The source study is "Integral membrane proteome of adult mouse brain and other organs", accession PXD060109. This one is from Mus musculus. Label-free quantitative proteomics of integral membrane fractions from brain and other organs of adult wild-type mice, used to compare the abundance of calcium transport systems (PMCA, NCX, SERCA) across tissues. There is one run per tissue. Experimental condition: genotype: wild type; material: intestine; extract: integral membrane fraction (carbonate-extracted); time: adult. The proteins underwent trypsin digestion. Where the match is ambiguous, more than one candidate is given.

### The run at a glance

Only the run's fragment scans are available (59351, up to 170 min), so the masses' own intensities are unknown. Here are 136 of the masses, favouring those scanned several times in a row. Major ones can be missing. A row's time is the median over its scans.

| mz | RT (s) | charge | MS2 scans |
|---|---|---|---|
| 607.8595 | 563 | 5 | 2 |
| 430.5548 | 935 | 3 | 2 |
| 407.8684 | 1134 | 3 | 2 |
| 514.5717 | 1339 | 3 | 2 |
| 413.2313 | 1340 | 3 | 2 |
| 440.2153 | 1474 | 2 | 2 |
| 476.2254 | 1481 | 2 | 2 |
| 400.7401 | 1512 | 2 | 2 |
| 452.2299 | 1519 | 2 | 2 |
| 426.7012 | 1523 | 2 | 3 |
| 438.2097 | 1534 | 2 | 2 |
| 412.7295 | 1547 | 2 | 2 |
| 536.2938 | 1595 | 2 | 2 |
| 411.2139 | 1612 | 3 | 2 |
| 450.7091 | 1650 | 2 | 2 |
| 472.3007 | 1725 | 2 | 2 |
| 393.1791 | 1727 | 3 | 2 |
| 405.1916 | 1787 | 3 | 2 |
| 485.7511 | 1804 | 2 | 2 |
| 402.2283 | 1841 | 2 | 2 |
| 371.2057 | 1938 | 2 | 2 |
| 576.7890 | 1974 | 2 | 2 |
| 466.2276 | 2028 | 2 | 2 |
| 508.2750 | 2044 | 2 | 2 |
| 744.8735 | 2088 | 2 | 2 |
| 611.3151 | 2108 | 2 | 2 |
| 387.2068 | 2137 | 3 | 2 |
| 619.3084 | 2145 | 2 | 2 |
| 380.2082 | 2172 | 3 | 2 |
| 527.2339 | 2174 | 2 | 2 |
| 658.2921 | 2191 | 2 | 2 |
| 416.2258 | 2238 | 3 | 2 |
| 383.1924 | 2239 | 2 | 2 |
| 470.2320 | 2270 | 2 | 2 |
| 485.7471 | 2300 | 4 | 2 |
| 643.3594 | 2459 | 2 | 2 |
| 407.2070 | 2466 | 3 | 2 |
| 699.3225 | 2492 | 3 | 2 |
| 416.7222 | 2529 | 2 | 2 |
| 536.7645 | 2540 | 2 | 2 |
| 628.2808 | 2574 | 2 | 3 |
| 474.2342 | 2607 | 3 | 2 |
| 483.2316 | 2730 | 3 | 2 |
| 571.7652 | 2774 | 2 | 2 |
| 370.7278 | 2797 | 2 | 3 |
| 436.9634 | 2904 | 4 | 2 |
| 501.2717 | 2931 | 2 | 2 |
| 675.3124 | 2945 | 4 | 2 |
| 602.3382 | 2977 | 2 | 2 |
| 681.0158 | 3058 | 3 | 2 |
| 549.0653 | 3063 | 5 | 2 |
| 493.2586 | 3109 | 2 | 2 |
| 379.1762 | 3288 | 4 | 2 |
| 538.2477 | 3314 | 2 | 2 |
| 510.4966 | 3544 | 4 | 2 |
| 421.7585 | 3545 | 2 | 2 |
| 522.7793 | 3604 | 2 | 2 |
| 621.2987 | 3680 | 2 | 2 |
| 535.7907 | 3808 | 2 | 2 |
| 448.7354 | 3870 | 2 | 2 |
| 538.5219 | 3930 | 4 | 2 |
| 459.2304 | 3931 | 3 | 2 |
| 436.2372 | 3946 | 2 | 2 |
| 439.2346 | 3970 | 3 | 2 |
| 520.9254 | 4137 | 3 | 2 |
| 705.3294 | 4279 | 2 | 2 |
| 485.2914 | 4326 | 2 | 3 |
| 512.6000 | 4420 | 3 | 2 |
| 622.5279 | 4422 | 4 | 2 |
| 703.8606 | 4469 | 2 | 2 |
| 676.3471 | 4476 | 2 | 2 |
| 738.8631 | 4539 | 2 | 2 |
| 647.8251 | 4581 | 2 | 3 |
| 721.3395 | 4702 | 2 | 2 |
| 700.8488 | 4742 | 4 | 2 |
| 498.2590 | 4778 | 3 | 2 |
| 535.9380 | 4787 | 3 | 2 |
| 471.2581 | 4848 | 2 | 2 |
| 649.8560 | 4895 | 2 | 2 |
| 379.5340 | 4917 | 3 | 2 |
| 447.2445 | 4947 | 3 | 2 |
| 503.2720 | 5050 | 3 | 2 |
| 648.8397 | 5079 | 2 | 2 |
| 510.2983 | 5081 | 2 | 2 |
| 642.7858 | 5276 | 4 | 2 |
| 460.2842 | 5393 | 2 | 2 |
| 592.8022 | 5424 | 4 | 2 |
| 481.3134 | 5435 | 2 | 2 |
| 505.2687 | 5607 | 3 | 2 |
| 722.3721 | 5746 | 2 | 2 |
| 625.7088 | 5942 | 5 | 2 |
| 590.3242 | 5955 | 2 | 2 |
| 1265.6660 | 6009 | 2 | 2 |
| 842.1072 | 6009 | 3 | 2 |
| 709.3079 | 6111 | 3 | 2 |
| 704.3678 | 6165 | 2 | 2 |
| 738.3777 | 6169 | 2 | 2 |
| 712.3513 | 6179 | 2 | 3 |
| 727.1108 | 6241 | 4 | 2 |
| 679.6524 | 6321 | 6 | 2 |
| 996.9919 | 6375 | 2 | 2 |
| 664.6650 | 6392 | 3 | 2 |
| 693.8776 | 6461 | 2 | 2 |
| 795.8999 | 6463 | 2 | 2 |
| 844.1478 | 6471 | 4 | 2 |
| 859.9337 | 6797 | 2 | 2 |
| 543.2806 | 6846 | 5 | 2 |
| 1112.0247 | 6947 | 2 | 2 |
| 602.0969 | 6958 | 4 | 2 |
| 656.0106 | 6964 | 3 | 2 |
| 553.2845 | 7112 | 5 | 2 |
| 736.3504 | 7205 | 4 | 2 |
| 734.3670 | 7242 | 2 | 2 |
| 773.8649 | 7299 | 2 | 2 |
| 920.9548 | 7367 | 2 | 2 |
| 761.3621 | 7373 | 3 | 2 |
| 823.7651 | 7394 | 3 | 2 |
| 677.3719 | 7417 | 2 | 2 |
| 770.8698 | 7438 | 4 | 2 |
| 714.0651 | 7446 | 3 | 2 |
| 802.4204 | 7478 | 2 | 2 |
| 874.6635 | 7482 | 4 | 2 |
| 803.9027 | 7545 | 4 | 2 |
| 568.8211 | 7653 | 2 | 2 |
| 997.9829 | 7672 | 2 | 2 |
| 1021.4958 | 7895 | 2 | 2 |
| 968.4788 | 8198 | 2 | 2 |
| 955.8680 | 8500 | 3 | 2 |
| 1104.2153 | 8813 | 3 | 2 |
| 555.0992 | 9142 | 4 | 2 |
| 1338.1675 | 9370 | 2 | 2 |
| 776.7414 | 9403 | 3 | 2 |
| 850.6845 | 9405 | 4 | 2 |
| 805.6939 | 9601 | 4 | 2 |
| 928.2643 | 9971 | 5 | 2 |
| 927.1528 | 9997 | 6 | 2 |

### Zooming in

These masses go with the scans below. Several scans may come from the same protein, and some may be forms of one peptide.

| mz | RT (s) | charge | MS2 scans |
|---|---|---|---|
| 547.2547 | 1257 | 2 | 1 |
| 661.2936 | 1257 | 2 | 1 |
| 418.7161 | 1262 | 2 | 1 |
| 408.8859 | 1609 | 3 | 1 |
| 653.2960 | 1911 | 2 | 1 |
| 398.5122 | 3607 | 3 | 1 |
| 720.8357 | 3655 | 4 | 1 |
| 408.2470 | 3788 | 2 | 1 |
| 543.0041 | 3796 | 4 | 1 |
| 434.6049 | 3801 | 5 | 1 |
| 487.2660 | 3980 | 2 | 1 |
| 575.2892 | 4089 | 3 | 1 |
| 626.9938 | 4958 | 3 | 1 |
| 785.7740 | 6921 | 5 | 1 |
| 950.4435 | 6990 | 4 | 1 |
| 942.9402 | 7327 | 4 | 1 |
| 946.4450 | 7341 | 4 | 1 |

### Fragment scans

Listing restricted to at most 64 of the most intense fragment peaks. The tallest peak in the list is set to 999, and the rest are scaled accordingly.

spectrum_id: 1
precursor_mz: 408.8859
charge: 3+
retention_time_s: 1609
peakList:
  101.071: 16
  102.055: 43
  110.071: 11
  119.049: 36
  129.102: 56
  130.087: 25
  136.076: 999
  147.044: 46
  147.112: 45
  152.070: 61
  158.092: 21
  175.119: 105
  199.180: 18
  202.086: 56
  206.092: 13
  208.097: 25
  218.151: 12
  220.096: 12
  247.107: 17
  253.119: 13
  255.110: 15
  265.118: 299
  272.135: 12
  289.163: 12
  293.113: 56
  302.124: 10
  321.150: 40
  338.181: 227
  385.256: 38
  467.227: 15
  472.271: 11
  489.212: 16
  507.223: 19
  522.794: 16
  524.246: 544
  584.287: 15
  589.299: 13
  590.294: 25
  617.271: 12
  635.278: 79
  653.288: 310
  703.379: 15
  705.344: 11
Best hit: DRPSQQQPLR (prob. 0.90)
Source protein: Casein kinase I isoform gamma-1 (Csnk1g1, Q8BTH8)
Annotation: 175.119 -> y1, 385.256 -> y3, 158.092 -> y1-NH3, 101.071 -> imm. Q, 584.287 -> b5, 255.110 -> b2-NH3, 272.135 -> b2, 220.096 -> b4-NH3++

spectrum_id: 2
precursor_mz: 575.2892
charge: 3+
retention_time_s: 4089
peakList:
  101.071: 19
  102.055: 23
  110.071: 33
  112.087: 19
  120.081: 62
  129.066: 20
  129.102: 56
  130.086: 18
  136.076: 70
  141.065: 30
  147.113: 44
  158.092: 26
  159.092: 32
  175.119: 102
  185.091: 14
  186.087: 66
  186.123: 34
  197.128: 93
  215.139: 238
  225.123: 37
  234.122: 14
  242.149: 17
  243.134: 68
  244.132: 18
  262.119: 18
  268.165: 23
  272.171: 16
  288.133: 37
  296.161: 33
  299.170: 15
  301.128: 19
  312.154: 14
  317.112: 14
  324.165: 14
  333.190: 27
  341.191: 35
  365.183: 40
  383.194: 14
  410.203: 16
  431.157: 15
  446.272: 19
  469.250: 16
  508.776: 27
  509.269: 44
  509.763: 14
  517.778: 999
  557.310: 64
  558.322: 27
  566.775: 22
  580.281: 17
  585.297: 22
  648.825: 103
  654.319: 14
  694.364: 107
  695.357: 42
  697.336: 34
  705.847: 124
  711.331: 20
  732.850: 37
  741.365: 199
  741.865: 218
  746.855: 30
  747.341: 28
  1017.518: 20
Best hit: ELANFDPSRPGPPNGR (prob. 0.99)
Source protein: Lipolysis-stimulated lipoprotein receptor (Lsr, Q99KG5)
Annotation: 517.778 -> y10++, 215.139 -> a2, 741.865 -> y14++ 13C, 741.365 -> y14++, 705.847 -> y13++, 694.364 -> y7, 648.825 -> y12++, 175.119 -> y1, 243.134 -> b2, 186.087 -> internal-AN, 120.081 -> imm. F, 509.269 -> y10-NH3++, 732.850 -> y14-NH3++, 225.123 -> b2-H2O, 341.191 -> internal-PSR, 697.336 -> y13-NH3++, 296.161 -> b3-H2O, 746.855 -> b14++, 508.776 -> y10-H2O++, 158.092 -> y1-NH3, 102.055 -> a1, 566.775 -> y11-NH3++, 1017.518 -> y10-NH3, 112.087 -> imm. R-NH3, 262.119 -> internal-NF, 580.281 -> y6-NH3, 469.250 -> y9++, 410.203 -> b4-H2O, 299.170 -> internal-LAN, 234.122 -> internal-NF-CO, 185.091 -> internal-PS

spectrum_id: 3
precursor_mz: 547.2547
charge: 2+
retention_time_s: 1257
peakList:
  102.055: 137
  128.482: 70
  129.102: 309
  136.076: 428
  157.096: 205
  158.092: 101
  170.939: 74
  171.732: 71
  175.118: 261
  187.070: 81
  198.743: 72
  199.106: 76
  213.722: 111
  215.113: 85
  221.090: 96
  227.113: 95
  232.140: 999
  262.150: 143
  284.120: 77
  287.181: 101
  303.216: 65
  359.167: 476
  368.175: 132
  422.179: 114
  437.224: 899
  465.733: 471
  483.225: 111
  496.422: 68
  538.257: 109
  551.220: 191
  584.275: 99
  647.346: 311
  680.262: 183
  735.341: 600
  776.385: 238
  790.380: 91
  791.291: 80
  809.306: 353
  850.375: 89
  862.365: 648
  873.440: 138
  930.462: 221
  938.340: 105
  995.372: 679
Best hit: SRDPQYDGR (prob. 0.98)
Source protein: Lipolysis-stimulated lipoprotein receptor (Lsr, Q99KG5)
Annotation: 232.140 -> y2, 862.365 -> b7, 735.341 -> y6, 359.167 -> b3, 136.076 -> imm. Y, 175.118 -> y1, 368.175 -> y6++, 538.257 -> precursor-H2O++, 158.092 -> y1-NH3, 584.275 -> b5, 227.113 -> b2-NH3, 850.375 -> y7, 215.113 -> y2-NH3
Probably co-isolated: VGEEEEC[Carbamidomethyl]SR (2+, m/z 547.72): 157.096 -> b2, 262.150 -> y2, 422.179 -> y3, 551.220 -> y4, 680.262 -> y5, 809.306 -> y6, 995.372 -> y8

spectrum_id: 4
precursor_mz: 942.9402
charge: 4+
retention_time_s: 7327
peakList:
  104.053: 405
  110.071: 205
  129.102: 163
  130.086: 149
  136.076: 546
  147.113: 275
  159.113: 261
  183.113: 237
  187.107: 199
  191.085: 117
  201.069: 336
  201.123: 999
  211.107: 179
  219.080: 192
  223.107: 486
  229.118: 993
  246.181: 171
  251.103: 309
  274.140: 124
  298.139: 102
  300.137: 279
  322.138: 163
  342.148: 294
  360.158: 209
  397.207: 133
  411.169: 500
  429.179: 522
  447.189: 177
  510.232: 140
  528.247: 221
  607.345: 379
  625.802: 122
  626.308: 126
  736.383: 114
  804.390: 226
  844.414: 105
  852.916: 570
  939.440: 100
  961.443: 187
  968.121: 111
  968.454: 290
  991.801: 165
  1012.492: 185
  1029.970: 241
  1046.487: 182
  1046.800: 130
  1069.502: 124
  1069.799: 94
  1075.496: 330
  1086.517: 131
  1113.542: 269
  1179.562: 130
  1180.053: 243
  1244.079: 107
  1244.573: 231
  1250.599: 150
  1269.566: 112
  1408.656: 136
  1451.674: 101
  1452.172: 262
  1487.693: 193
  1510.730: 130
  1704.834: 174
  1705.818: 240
Best hit: EVMSVSYASTNLEWLHGC[Carbamidomethyl]PPPYHTFEEPTYVK (prob. 0.99)
Source protein: Cytochrome c oxidase subunit 1 (Mtco1, P00397)
Annotation: 201.123 -> a2, 229.118 -> b2, 852.916 -> y14++, 136.076 -> imm. Y, 429.179 -> b4-H2O, 223.107 -> internal-SY-CO, 104.053 -> imm. M, 607.345 -> y5, 201.069 -> internal-MS-H2O, 251.103 -> internal-SY, 342.148 -> b3-H2O, 968.454 -> y24+++ 13C, 147.113 -> y1, 1113.542 -> y9, 1452.172 -> y24++ 13C, 159.113 -> internal-SV-CO, 1180.053 -> y19++ 13C, 1029.970 -> y17++, 1244.573 -> y20++ 13C, 804.390 -> y13++, 528.247 -> b5-H2O, 360.158 -> b3, 110.071 -> imm. H, 187.107 -> internal-SV, 219.080 -> internal-MS, 961.443 -> y16++, 1012.492 -> y8, 211.107 -> b2-H2O, 447.189 -> b4, 1704.834 -> y14, 246.181 -> y2, 991.801 -> y25+++, 129.102 -> y1-H2O, 322.138 -> internal-SYA, 1250.599 -> y10, 130.086 -> y1-NH3, 1086.517 -> y18++, 1179.562 -> y19++, 1510.730 -> y12, 626.308 -> y10++ 13C, 274.140 -> internal-SVS, 625.802 -> y10++, 191.085 -> internal-MS-CO, 736.383 -> y6, 968.121 -> y24+++, 1244.079 -> y20++, 844.414 -> y14-NH3++, 1451.674 -> y24++

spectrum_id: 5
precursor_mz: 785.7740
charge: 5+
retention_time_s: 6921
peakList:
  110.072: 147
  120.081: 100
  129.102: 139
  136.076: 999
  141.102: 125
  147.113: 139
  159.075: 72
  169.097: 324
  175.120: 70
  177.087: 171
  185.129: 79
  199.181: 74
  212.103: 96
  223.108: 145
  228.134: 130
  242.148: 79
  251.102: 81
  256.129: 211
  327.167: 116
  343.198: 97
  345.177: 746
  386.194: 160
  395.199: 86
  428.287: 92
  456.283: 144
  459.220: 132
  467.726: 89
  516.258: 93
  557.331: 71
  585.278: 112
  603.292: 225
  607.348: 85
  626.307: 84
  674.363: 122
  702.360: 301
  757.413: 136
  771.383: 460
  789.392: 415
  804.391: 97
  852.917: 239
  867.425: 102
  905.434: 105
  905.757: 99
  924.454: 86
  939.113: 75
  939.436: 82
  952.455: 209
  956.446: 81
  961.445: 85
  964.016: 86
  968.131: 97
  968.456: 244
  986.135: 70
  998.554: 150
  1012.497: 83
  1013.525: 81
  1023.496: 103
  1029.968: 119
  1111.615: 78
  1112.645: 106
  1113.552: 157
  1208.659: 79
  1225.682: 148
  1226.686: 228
Relative to scan 4, this peptide measures about 156.10 Da heavier. Shared peaks include that scan's y5, y8, y9, y13++, y14++, y16++, y17++ and y24+++. Moved by the same mass: scan 4's b3 to 516.258 (b4 here), b4 to 603.292 (b5 here).
Best hit: REVMSVSYASTNLEWLHGC[Carbamidomethyl]PPPYHTFEEPTYVK (prob. 0.99)
Source protein: Cytochrome c oxidase subunit 1 (Mtco1, P00397)
Annotation: 136.076 -> imm. Y, 771.383 -> b7-H2O, 789.392 -> b7, 702.360 -> b6, 852.917 -> y14++, 603.292 -> b5, 952.455 -> b8, 386.194 -> b7-H2O++, 1113.552 -> y9, 110.072 -> imm. H, 223.108 -> internal-SY-CO, 129.102 -> y1-H2O, 147.113 -> y1, 228.134 -> internal-NL, 674.363 -> a6, 1029.968 -> y17++, 585.278 -> b5-H2O, 905.434 -> y22+++, 1023.496 -> b9, 867.425 -> y21+++, 120.081 -> imm. F, 804.391 -> y13++, 968.131 -> y24+++, 516.258 -> b4, 467.726 -> b8-H2O++, 395.199 -> b7++, 961.445 -> y16++, 607.348 -> y5, 1012.497 -> y8, 251.102 -> internal-SY, 939.113 -> y23+++, 159.075 -> internal-AS

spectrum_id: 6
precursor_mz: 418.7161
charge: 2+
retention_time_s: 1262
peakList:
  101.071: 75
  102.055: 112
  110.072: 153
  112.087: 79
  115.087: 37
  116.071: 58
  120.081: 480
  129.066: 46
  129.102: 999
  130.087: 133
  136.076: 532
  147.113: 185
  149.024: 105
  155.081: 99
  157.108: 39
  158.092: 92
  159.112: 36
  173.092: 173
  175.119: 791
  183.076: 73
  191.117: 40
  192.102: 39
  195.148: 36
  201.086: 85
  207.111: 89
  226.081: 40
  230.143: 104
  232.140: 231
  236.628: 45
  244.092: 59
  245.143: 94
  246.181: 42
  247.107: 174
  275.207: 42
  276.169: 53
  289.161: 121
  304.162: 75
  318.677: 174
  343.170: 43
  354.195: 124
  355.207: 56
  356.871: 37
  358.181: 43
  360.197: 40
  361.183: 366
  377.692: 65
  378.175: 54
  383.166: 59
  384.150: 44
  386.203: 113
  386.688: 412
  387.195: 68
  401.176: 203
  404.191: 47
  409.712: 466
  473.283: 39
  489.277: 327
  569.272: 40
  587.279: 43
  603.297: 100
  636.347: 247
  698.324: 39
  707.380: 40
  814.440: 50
Best hit: EAFKEGR (prob. 0.99)
Source protein: Aldehyde dehydrogenase family 3 member B1 (Aldh3b1, Q80VQ0)
Annotation: 175.119 -> y1, 120.081 -> imm. F, 409.712 -> precursor-H2O++, 361.183 -> y3, 489.277 -> y4, 636.347 -> y5, 232.140 -> y2, 318.677 -> y5++, 173.092 -> a2, 354.195 -> y6++, 102.055 -> a1, 245.143 -> y4++, 158.092 -> y1-NH3, 201.086 -> b2, 112.087 -> imm. R-NH3, 183.076 -> b2-H2O, 276.169 -> internal-FK, 236.628 -> y4-NH3++, 587.279 -> b5-H2O, 343.170 -> y3-H2O, 707.380 -> y6, 157.108 -> y1-H2O

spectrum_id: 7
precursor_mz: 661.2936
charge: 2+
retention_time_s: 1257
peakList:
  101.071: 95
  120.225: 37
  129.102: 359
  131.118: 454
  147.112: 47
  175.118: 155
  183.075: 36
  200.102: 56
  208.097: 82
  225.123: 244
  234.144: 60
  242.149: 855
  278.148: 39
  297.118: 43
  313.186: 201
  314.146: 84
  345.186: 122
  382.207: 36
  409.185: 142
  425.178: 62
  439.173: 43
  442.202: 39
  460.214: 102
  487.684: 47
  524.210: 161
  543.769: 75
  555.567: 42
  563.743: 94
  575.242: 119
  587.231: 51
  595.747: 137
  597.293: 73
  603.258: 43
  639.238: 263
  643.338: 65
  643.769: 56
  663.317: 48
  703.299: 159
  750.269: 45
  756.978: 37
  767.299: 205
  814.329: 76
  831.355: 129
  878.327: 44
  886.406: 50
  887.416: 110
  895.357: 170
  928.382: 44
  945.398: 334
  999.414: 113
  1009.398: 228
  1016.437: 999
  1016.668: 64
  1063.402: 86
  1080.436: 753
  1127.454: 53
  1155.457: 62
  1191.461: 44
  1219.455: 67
Best hit: IQANQQDDSM[Oxidation]R (prob. 0.99)
Source protein: Lipolysis-stimulated lipoprotein receptor (Lsr, Q99KG5)
Annotation: 1016.437 -> y9-CH4SO, 242.149 -> b2, 1080.436 -> y9, 945.398 -> y8-CH4SO, 639.238 -> y5, 225.123 -> b2-NH3, 1009.398 -> y8, 767.299 -> y6, 313.186 -> b3, 895.357 -> y7, 524.210 -> y4, 703.299 -> y6-CH4SO, 175.118 -> y1, 409.185 -> y3, 595.747 -> y10-H2O++, 831.355 -> y7-CH4SO, 345.186 -> y3-CH4SO, 575.242 -> y5-CH4SO, 460.214 -> y4-CH4SO, 101.071 -> imm. Q, 1063.402 -> y9-NH3, 314.146 -> internal-QAN, 200.102 -> internal-QA, 750.269 -> y6-NH3, 1191.461 -> y10-NH3, 878.327 -> y7-NH3, 439.173 -> y7-H2O++, 442.202 -> internal-QANQ

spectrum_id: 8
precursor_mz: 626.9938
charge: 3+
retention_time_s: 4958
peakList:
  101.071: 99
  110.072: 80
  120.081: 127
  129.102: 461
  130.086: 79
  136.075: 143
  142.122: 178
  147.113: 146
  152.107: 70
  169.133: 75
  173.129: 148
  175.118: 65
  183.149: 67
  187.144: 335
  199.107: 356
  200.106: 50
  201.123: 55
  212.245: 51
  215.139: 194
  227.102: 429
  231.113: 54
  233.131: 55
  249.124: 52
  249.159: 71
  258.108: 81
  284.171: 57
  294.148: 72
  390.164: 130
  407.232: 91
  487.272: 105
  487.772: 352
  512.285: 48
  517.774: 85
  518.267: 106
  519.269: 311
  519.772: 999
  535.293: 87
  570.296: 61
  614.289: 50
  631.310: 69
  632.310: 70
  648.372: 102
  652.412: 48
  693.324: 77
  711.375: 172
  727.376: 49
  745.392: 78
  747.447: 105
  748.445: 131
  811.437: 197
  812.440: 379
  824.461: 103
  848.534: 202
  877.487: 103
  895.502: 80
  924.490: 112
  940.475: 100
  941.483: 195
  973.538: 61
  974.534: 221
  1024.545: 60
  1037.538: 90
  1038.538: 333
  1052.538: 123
Best hit: DNKQQLQEALAQDLHK (prob. 0.90)
Source protein: Aldehyde dehydrogenase family 3 member B1 (Aldh3b1, Q80VQ0)
Annotation: 129.102 -> y1-H2O, 711.375 -> y6, 147.113 -> y1, 824.461 -> y7, 877.487 -> y8-H2O, 101.071 -> imm. Q, 895.502 -> y8, 110.072 -> imm. H, 130.086 -> y1-NH3, 1024.545 -> y9, 284.171 -> y2, 614.289 -> b5, 727.376 -> b6, 512.285 -> y4
Probably co-isolated: LTPEYLQLM[Oxidation]K (2+, m/z 626.34): 215.139 -> b2, 294.148 -> y2, 407.232 -> y3, 535.293 -> y4, 648.372 -> y5, 811.437 -> y6, 940.475 -> y7, 1037.538 -> y8

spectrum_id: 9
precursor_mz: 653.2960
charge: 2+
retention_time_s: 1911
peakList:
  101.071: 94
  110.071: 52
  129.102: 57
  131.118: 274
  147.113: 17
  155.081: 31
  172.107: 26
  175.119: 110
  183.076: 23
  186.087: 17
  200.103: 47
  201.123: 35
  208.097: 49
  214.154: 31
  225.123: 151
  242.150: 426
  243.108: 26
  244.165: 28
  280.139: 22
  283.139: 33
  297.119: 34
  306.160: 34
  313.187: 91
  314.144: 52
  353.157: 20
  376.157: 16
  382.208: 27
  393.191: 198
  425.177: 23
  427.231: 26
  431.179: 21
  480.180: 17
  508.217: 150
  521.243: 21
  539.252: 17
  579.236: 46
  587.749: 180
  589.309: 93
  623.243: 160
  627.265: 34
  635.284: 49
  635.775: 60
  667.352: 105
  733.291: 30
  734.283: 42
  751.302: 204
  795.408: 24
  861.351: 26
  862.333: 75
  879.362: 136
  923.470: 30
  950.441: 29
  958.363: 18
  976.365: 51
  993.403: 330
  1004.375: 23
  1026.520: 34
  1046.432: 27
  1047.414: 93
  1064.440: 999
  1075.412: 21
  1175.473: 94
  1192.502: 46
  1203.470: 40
Against scan 7, the neutral mass is about 16.00 Da lighter. The peaks in common include scan 7's b2, b3 and y1. Moved by the same mass: that scan's y3 to 393.191, y4 to 508.217, y5 to 623.243, y6 to 751.302, y7 to 879.362.
Best hit: IQANQQDDSMR (prob. 0.99)
Source protein: Lipolysis-stimulated lipoprotein receptor (Lsr, Q99KG5)
Annotation: 1064.440 -> y9, 242.150 -> b2, 993.403 -> y8, 751.302 -> y6, 393.191 -> y3, 587.749 -> y10-H2O++, 623.243 -> y5, 225.123 -> b2-NH3, 508.217 -> y4, 879.362 -> y7, 175.119 -> y1, 101.071 -> imm. Q, 1175.473 -> y10-NH3, 1047.414 -> y9-NH3, 313.187 -> b3, 862.333 -> y7-NH3, 314.144 -> internal-QAN, 200.103 -> internal-QA, 1192.502 -> y10, 734.283 -> y6-NH3, 306.160 -> y2, 214.154 -> a2, 733.291 -> y6-H2O, 1046.432 -> y9-H2O, 243.108 -> internal-NQ, 172.107 -> internal-QA-CO, 861.351 -> y7-H2O, 427.231 -> b4, 431.179 -> y7-H2O++, 186.087 -> internal-AN, 376.157 -> y6++

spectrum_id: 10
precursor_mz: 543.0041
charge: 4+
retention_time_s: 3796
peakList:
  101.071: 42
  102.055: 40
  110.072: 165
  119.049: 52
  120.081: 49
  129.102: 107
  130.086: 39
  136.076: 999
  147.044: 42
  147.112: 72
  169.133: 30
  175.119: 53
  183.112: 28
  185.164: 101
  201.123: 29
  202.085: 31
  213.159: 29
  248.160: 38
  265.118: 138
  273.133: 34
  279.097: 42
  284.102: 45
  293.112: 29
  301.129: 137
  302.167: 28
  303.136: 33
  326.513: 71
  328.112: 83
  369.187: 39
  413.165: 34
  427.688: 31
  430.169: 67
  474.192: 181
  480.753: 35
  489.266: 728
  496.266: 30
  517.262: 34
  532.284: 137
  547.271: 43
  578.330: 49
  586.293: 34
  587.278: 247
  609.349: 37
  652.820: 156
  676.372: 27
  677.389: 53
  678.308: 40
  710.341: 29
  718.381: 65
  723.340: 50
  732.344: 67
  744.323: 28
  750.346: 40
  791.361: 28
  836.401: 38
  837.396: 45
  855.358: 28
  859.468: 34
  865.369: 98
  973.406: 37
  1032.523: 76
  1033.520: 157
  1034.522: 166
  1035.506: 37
Best hit: SRDDLYDPDDPRDLPHSR (prob. 0.90)
Source protein: Lipolysis-stimulated lipoprotein receptor (Lsr, Q99KG5)
Annotation: 136.076 -> imm. Y, 489.266 -> y8++, 587.278 -> b5, 474.192 -> b4, 110.072 -> imm. H, 652.820 -> y11++, 865.369 -> b7, 328.112 -> internal-DPD, 326.513 -> y8+++, 732.344 -> b6-H2O, 175.119 -> y1, 279.097 -> internal-YD, 750.346 -> b6, 369.187 -> internal-DPR, 609.349 -> y5, 480.753 -> y8-NH3++, 496.266 -> y4, 710.341 -> y12++

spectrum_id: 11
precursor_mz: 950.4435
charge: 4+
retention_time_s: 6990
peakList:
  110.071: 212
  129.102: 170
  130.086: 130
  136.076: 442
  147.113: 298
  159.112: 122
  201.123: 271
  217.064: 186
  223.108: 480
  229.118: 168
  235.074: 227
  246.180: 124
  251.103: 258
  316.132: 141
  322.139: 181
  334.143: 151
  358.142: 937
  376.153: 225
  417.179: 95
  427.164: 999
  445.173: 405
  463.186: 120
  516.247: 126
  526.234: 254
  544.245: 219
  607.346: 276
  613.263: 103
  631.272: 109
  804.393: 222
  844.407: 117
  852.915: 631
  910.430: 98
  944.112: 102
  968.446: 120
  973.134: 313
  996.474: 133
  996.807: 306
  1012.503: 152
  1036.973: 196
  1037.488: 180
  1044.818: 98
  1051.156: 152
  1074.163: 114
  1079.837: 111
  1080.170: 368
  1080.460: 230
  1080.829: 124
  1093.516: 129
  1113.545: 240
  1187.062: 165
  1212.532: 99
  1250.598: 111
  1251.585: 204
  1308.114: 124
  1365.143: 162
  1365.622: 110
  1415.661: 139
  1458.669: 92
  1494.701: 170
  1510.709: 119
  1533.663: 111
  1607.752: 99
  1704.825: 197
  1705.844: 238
Compared with scan 4, the neutral mass is about 30.01 Da heavier. Recurring here: that scan's y5, y8, y9, y10, y12, y13++, y14 and y14++.
Best hit: EVM[Oxidation]SVSYASTNLEWLHGC[Propionamide]PPPYHTFEEPTYVK (prob. 0.75)
Source protein: Cytochrome c oxidase subunit 1 (Mtco1, P00397), if the peptide is right
Annotation: 358.142 -> b3-H2O, 852.915 -> y14++, 223.108 -> internal-SY-CO, 136.076 -> imm. Y, 445.173 -> b4-H2O, 1080.170 -> y27+++ 13C, 996.807 -> y25+++ 13C, 147.113 -> y1, 607.346 -> y5, 201.123 -> a2, 251.103 -> internal-SY, 1113.545 -> y9, 235.074 -> internal-M[Oxidation]S, 376.153 -> b3, 804.393 -> y13++, 544.245 -> b5-H2O, 110.071 -> imm. H, 1704.825 -> y14, 1036.973 -> y17++, 217.064 -> internal-M[Oxidation]S-H2O, 322.139 -> internal-SYA, 129.102 -> y1-H2O, 229.118 -> b2, 1012.503 -> y8, 334.143 -> internal-VM[Oxidation]S, 316.132 -> internal-VM[Oxidation]S-H2O, 996.474 -> y25+++, 130.086 -> y1-NH3, 1093.516 -> y18++, 246.180 -> y2, 968.446 -> y16++, 463.186 -> b4, 1510.709 -> y12, 844.407 -> y14-NH3++, 1079.837 -> y27+++, 1250.598 -> y10, 631.272 -> b6-H2O, 1607.752 -> y13, 1458.669 -> y24++

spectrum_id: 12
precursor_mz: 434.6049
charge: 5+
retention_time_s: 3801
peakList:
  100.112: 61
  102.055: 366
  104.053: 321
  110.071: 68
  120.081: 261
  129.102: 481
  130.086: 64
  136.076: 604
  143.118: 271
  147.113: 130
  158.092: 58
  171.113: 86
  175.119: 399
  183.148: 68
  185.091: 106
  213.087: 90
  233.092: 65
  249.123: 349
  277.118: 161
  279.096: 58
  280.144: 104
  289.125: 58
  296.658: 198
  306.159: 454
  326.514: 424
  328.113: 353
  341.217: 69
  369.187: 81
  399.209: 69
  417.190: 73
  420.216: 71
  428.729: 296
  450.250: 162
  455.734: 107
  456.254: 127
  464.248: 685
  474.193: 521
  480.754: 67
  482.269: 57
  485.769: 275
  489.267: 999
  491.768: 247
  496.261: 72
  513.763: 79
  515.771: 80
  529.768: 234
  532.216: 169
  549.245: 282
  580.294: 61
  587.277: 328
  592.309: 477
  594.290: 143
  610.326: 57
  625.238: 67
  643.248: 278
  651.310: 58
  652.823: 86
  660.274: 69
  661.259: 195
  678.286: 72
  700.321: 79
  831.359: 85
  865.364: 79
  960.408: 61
The same neutral mass as scan 10, at another charge and at about the same time. Recurring here: scan 10's b4, b5, b7, y1, y4, y8++, y8+++ and y11++.
Best hit: SRDDLYDPDDPRDLPHSR (prob. 0.90)
Source protein: Lipolysis-stimulated lipoprotein receptor (Lsr, Q99KG5)
Annotation: 489.267 -> y8++, 136.076 -> imm. Y, 474.193 -> b4, 326.514 -> y8+++, 175.119 -> y1, 328.113 -> internal-DPD, 587.277 -> b5, 652.823 -> y11++, 369.187 -> internal-DPR, 865.364 -> b7, 496.261 -> y4, 399.209 -> y3, 110.071 -> imm. H, 480.754 -> y8-NH3++, 158.092 -> y1-NH3, 482.269 -> internal-PRDL

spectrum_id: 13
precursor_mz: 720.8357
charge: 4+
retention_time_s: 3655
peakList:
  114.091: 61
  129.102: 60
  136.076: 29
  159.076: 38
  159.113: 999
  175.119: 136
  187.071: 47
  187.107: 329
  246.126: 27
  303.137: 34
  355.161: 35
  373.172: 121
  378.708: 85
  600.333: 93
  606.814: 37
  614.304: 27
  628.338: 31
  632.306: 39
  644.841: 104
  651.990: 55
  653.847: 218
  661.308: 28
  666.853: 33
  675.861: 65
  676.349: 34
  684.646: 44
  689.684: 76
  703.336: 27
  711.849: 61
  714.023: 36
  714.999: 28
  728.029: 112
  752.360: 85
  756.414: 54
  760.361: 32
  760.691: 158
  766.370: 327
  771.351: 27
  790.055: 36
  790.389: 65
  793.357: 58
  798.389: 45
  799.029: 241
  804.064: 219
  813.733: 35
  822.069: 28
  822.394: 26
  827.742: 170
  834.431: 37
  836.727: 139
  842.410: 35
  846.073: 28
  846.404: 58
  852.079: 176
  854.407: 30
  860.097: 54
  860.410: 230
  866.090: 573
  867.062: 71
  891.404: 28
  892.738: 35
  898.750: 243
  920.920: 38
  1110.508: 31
Best hit: SVDALDDINRPGSTESGRSS[Phospho]PPSSGRR (prob. 0.60); else SVDALDDINRPGSTES[Phospho]GRSSPPSSGRR (prob. 0.15); else SVDALDDINRPGSTESGRS[Phospho]SPPSSGRR (prob. 0.10)
Source protein: Lipolysis-stimulated lipoprotein receptor (Lsr, Q99KG5)
Annotation, assuming the first: 159.113 -> a2, 187.107 -> b2, 898.750 -> y25+++, 799.029 -> y22+++, 860.410 -> y24+++, 760.691 -> y21+++, 836.727 -> y23+++, 175.119 -> y1, 373.172 -> b4, 378.708 -> y7++, 756.414 -> y7, 187.071 -> internal-DA, 684.646 -> y19+++, 159.076 -> internal-DA-CO, 606.814 -> y12-H3PO4++, 355.161 -> b4-H2O, 842.410 -> y17-H3PO4++, 891.404 -> y17++

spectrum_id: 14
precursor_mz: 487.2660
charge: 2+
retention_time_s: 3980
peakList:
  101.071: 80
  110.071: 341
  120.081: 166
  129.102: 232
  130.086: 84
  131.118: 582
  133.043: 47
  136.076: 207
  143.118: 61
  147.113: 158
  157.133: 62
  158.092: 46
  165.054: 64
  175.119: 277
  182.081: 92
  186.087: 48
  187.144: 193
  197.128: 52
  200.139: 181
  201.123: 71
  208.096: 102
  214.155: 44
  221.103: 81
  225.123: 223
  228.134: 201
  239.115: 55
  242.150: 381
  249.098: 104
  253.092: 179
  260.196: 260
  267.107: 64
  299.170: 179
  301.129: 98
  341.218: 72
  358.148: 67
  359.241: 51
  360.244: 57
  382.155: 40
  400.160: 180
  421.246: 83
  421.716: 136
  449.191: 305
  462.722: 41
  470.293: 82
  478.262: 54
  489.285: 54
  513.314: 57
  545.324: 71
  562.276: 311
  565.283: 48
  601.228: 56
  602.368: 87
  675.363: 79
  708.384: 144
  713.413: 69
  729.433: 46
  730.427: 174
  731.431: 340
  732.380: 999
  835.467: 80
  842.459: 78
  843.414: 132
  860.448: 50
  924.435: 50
Best hit: LQGLLGC[Carbamidomethyl]GR (prob. 0.99)
Source protein: Aldehyde dehydrogenase family 3 member B1 (Aldh3b1, Q80VQ0) (or a close relative)
Annotation: 732.380 -> y7, 242.150 -> b2, 562.276 -> y5, 449.191 -> y4, 175.119 -> y1, 225.123 -> b2-NH3, 299.170 -> b3, 843.414 -> y8-NH3, 101.071 -> imm. Q, 675.363 -> y6, 341.218 -> internal-GLLG, 478.262 -> precursor-H2O++, 133.043 -> imm. C(cam), 158.092 -> y1-NH3, 214.155 -> a2

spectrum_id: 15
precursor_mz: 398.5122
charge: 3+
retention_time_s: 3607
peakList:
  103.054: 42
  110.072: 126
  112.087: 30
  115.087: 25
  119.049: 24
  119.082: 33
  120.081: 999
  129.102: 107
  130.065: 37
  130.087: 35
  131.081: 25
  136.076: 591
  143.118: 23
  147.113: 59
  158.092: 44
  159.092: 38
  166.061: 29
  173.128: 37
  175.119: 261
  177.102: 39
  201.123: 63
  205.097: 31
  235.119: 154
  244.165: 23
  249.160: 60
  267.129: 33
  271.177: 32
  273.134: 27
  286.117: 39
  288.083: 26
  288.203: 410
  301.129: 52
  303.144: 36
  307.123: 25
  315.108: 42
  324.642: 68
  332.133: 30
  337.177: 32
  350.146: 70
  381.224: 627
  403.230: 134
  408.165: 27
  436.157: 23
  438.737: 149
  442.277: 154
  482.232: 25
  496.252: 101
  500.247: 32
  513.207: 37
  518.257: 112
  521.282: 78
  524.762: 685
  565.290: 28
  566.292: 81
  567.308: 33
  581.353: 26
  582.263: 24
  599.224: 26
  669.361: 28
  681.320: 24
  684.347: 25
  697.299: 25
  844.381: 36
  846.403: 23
Best hit: DPHYYDDLR (prob. 0.99)
Source protein: Lipolysis-stimulated lipoprotein receptor (Lsr, Q99KG5)
Annotation: 136.076 -> imm. Y, 288.203 -> y2, 175.119 -> y1, 403.230 -> y3, 110.072 -> imm. H, 518.257 -> y4, 350.146 -> b3, 158.092 -> y1-NH3, 513.207 -> b4, 844.381 -> y6, 500.247 -> y4-H2O, 271.177 -> y2-NH3, 112.087 -> imm. R-NH3, 332.133 -> b3-H2O, 681.320 -> y5

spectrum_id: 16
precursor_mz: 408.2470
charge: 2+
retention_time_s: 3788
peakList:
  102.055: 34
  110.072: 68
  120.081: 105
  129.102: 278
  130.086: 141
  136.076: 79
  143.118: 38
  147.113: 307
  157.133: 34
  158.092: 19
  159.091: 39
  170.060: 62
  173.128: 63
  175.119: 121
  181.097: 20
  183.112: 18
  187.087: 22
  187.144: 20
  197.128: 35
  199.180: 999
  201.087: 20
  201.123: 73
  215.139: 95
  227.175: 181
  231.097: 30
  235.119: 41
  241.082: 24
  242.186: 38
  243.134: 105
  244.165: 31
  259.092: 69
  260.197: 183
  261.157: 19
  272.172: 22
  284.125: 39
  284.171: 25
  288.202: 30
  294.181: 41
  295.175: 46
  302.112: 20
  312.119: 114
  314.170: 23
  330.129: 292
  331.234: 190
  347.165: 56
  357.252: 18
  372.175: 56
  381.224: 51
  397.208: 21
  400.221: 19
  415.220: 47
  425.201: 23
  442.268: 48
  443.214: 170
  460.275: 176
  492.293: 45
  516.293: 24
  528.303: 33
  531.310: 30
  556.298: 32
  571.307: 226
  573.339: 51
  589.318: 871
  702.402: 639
Best hit: LLEEALK (prob. 0.99)
Source protein: Lipolysis-stimulated lipoprotein receptor (Lsr, Q99KG5)
Annotation: 199.180 -> a2, 589.318 -> y5, 702.402 -> y6, 147.113 -> y1, 330.129 -> internal-EEA, 129.102 -> y1-H2O, 571.307 -> y5-H2O, 331.234 -> y3, 260.197 -> y2, 227.175 -> b2, 460.275 -> y4, 443.214 -> internal-LEEA, 130.086 -> y1-NH3, 312.119 -> internal-EEA-H2O, 243.134 -> internal-LE, 215.139 -> internal-LE-CO, 259.092 -> internal-EE, 372.175 -> internal-LEE, 442.268 -> y4-H2O, 242.186 -> y2-H2O, 102.055 -> imm. E, 528.303 -> a5, 556.298 -> b5, 231.097 -> internal-EE-CO, 241.082 -> internal-EE-H2O, 314.170 -> internal-EAL, 201.087 -> internal-EA

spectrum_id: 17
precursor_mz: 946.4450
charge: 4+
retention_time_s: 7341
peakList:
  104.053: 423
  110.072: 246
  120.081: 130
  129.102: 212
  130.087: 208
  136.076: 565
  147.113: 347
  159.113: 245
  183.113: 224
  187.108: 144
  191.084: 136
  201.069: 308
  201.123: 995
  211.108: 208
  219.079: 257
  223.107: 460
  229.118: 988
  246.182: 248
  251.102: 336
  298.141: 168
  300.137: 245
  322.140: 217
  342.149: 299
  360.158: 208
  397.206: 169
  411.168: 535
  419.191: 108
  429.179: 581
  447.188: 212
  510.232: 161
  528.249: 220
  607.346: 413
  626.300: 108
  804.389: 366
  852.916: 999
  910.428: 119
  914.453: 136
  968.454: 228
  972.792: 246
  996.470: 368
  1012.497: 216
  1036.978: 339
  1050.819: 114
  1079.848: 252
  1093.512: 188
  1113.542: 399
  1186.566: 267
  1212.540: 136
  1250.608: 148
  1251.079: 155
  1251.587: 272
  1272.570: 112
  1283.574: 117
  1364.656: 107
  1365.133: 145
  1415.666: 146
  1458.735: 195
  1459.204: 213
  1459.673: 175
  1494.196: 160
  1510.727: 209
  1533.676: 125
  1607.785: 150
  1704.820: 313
Relative to scan 4, this peptide measures about 14.02 Da heavier. Shared peaks include that scan's y5, y8, y9, y10, y12, y13++, y14 and y14++. Shifted by that mass, divided by the ion's charge: that scan's y16++ to 968.454, y17++ to 1036.978, y18++ to 1093.512, y19++ to 1186.566, y20++ to 1251.079.
Best hit: EVMSVSYASTNLEWLHGC[Propionamide]PPPYHTFEEPTYVK (prob. 0.75)
Source protein: Cytochrome c oxidase subunit 1 (Mtco1, P00397), if the peptide is right
Annotation: 852.916 -> y14++, 201.123 -> a2, 229.118 -> b2, 429.179 -> b4-H2O, 136.076 -> imm. Y, 223.107 -> internal-SY-CO, 104.053 -> imm. M, 607.346 -> y5, 1113.542 -> y9, 996.470 -> y25+++, 804.389 -> y13++, 147.113 -> y1, 1036.978 -> y17++, 251.102 -> internal-SY, 1704.820 -> y14, 201.069 -> internal-MS-H2O, 342.149 -> b3-H2O, 1251.587 -> y20++ 13C, 1186.566 -> y19++, 219.079 -> internal-MS, 1079.848 -> y27+++, 246.182 -> y2, 110.072 -> imm. H, 972.792 -> y24+++, 159.113 -> internal-SV-CO, 968.454 -> y16++, 528.249 -> b5-H2O, 322.140 -> internal-SYA, 1012.497 -> y8, 129.102 -> y1-H2O, 447.188 -> b4, 1510.727 -> y12, 211.108 -> b2-H2O, 130.087 -> y1-NH3, 360.158 -> b3, 1093.512 -> y18++, 1459.673 -> b25++, 1494.196 -> y25++, 1251.079 -> y20++, 1607.785 -> y13, 1250.608 -> y10, 187.108 -> internal-SV, 191.084 -> internal-MS-CO, 120.081 -> imm. F, 1050.819 -> y26+++, 1364.656 -> y22++

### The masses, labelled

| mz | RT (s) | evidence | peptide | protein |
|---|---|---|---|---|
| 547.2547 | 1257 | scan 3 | SRDPQYDGR | Lsr |
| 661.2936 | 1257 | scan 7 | IQANQQDDSM[Oxidation]R | Lsr |
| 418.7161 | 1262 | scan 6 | EAFKEGR | Aldh3b1 |
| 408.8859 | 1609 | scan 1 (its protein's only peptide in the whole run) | DRPSQQQPLR | Csnk1g1 (rests on one peptide) |
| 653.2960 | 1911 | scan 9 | IQANQQDDSMR | Lsr |
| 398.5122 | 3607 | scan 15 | DPHYYDDLR | Lsr |
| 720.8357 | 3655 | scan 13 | SVDALDDINRPGSTESGRSS[Phospho]PPSSGRR (site uncertain) | Lsr |
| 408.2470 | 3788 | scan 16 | LLEEALK | Lsr |
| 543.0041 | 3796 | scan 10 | SRDDLYDPDDPRDLPHSR | Lsr |
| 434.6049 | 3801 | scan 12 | SRDDLYDPDDPRDLPHSR | Lsr |
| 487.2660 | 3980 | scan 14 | LQGLLGC[Carbamidomethyl]GR | Aldh3b1 (or a close relative) |
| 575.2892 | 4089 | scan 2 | ELANFDPSRPGPPNGR | Lsr |
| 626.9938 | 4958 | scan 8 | DNKQQLQEALAQDLHK | Aldh3b1 |
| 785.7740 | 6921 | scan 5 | REVMSVSYASTNLEWLHGC[Carbamidomethyl]PPPYHTFEEPTYVK | Mtco1 |
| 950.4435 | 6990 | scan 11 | EVM[Oxidation]SVSYASTNLEWLHGC[Propionamide]PPPYHTFEEPTYVK (uncertain) | Mtco1, if the peptide is right |
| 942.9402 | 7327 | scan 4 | EVMSVSYASTNLEWLHGC[Carbamidomethyl]PPPYHTFEEPTYVK | Mtco1 |
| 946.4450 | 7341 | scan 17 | EVMSVSYASTNLEWLHGC[Propionamide]PPPYHTFEEPTYVK (uncertain) | Mtco1, if the peptide is right |

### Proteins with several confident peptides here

- Scans 2, 3, 7, 9, 10, 12, 13, 15 and 16: 7 peptides of Lipolysis-stimulated lipoprotein receptor (Lsr, Q99KG5). These scans cover residues 336-346, 354-369, 436-462, 473-499 and 523-538 of its 594 residues.
- Scans 4 and 5: 2 peptides of Cytochrome c oxidase subunit 1 (Mtco1, P00397). These scans cover residues 480-512 of its 514 residues. Scans 11 and 17 may belong here too.
- Scans 6, 8 and 14: 3 peptides of Aldehyde dehydrogenase family 3 member B1 (Aldh3b1, Q80VQ0). These scans cover residues 13-19, 39-54 and 294-302 of its 468 residues. 1 of the peptides could also come from a close relative.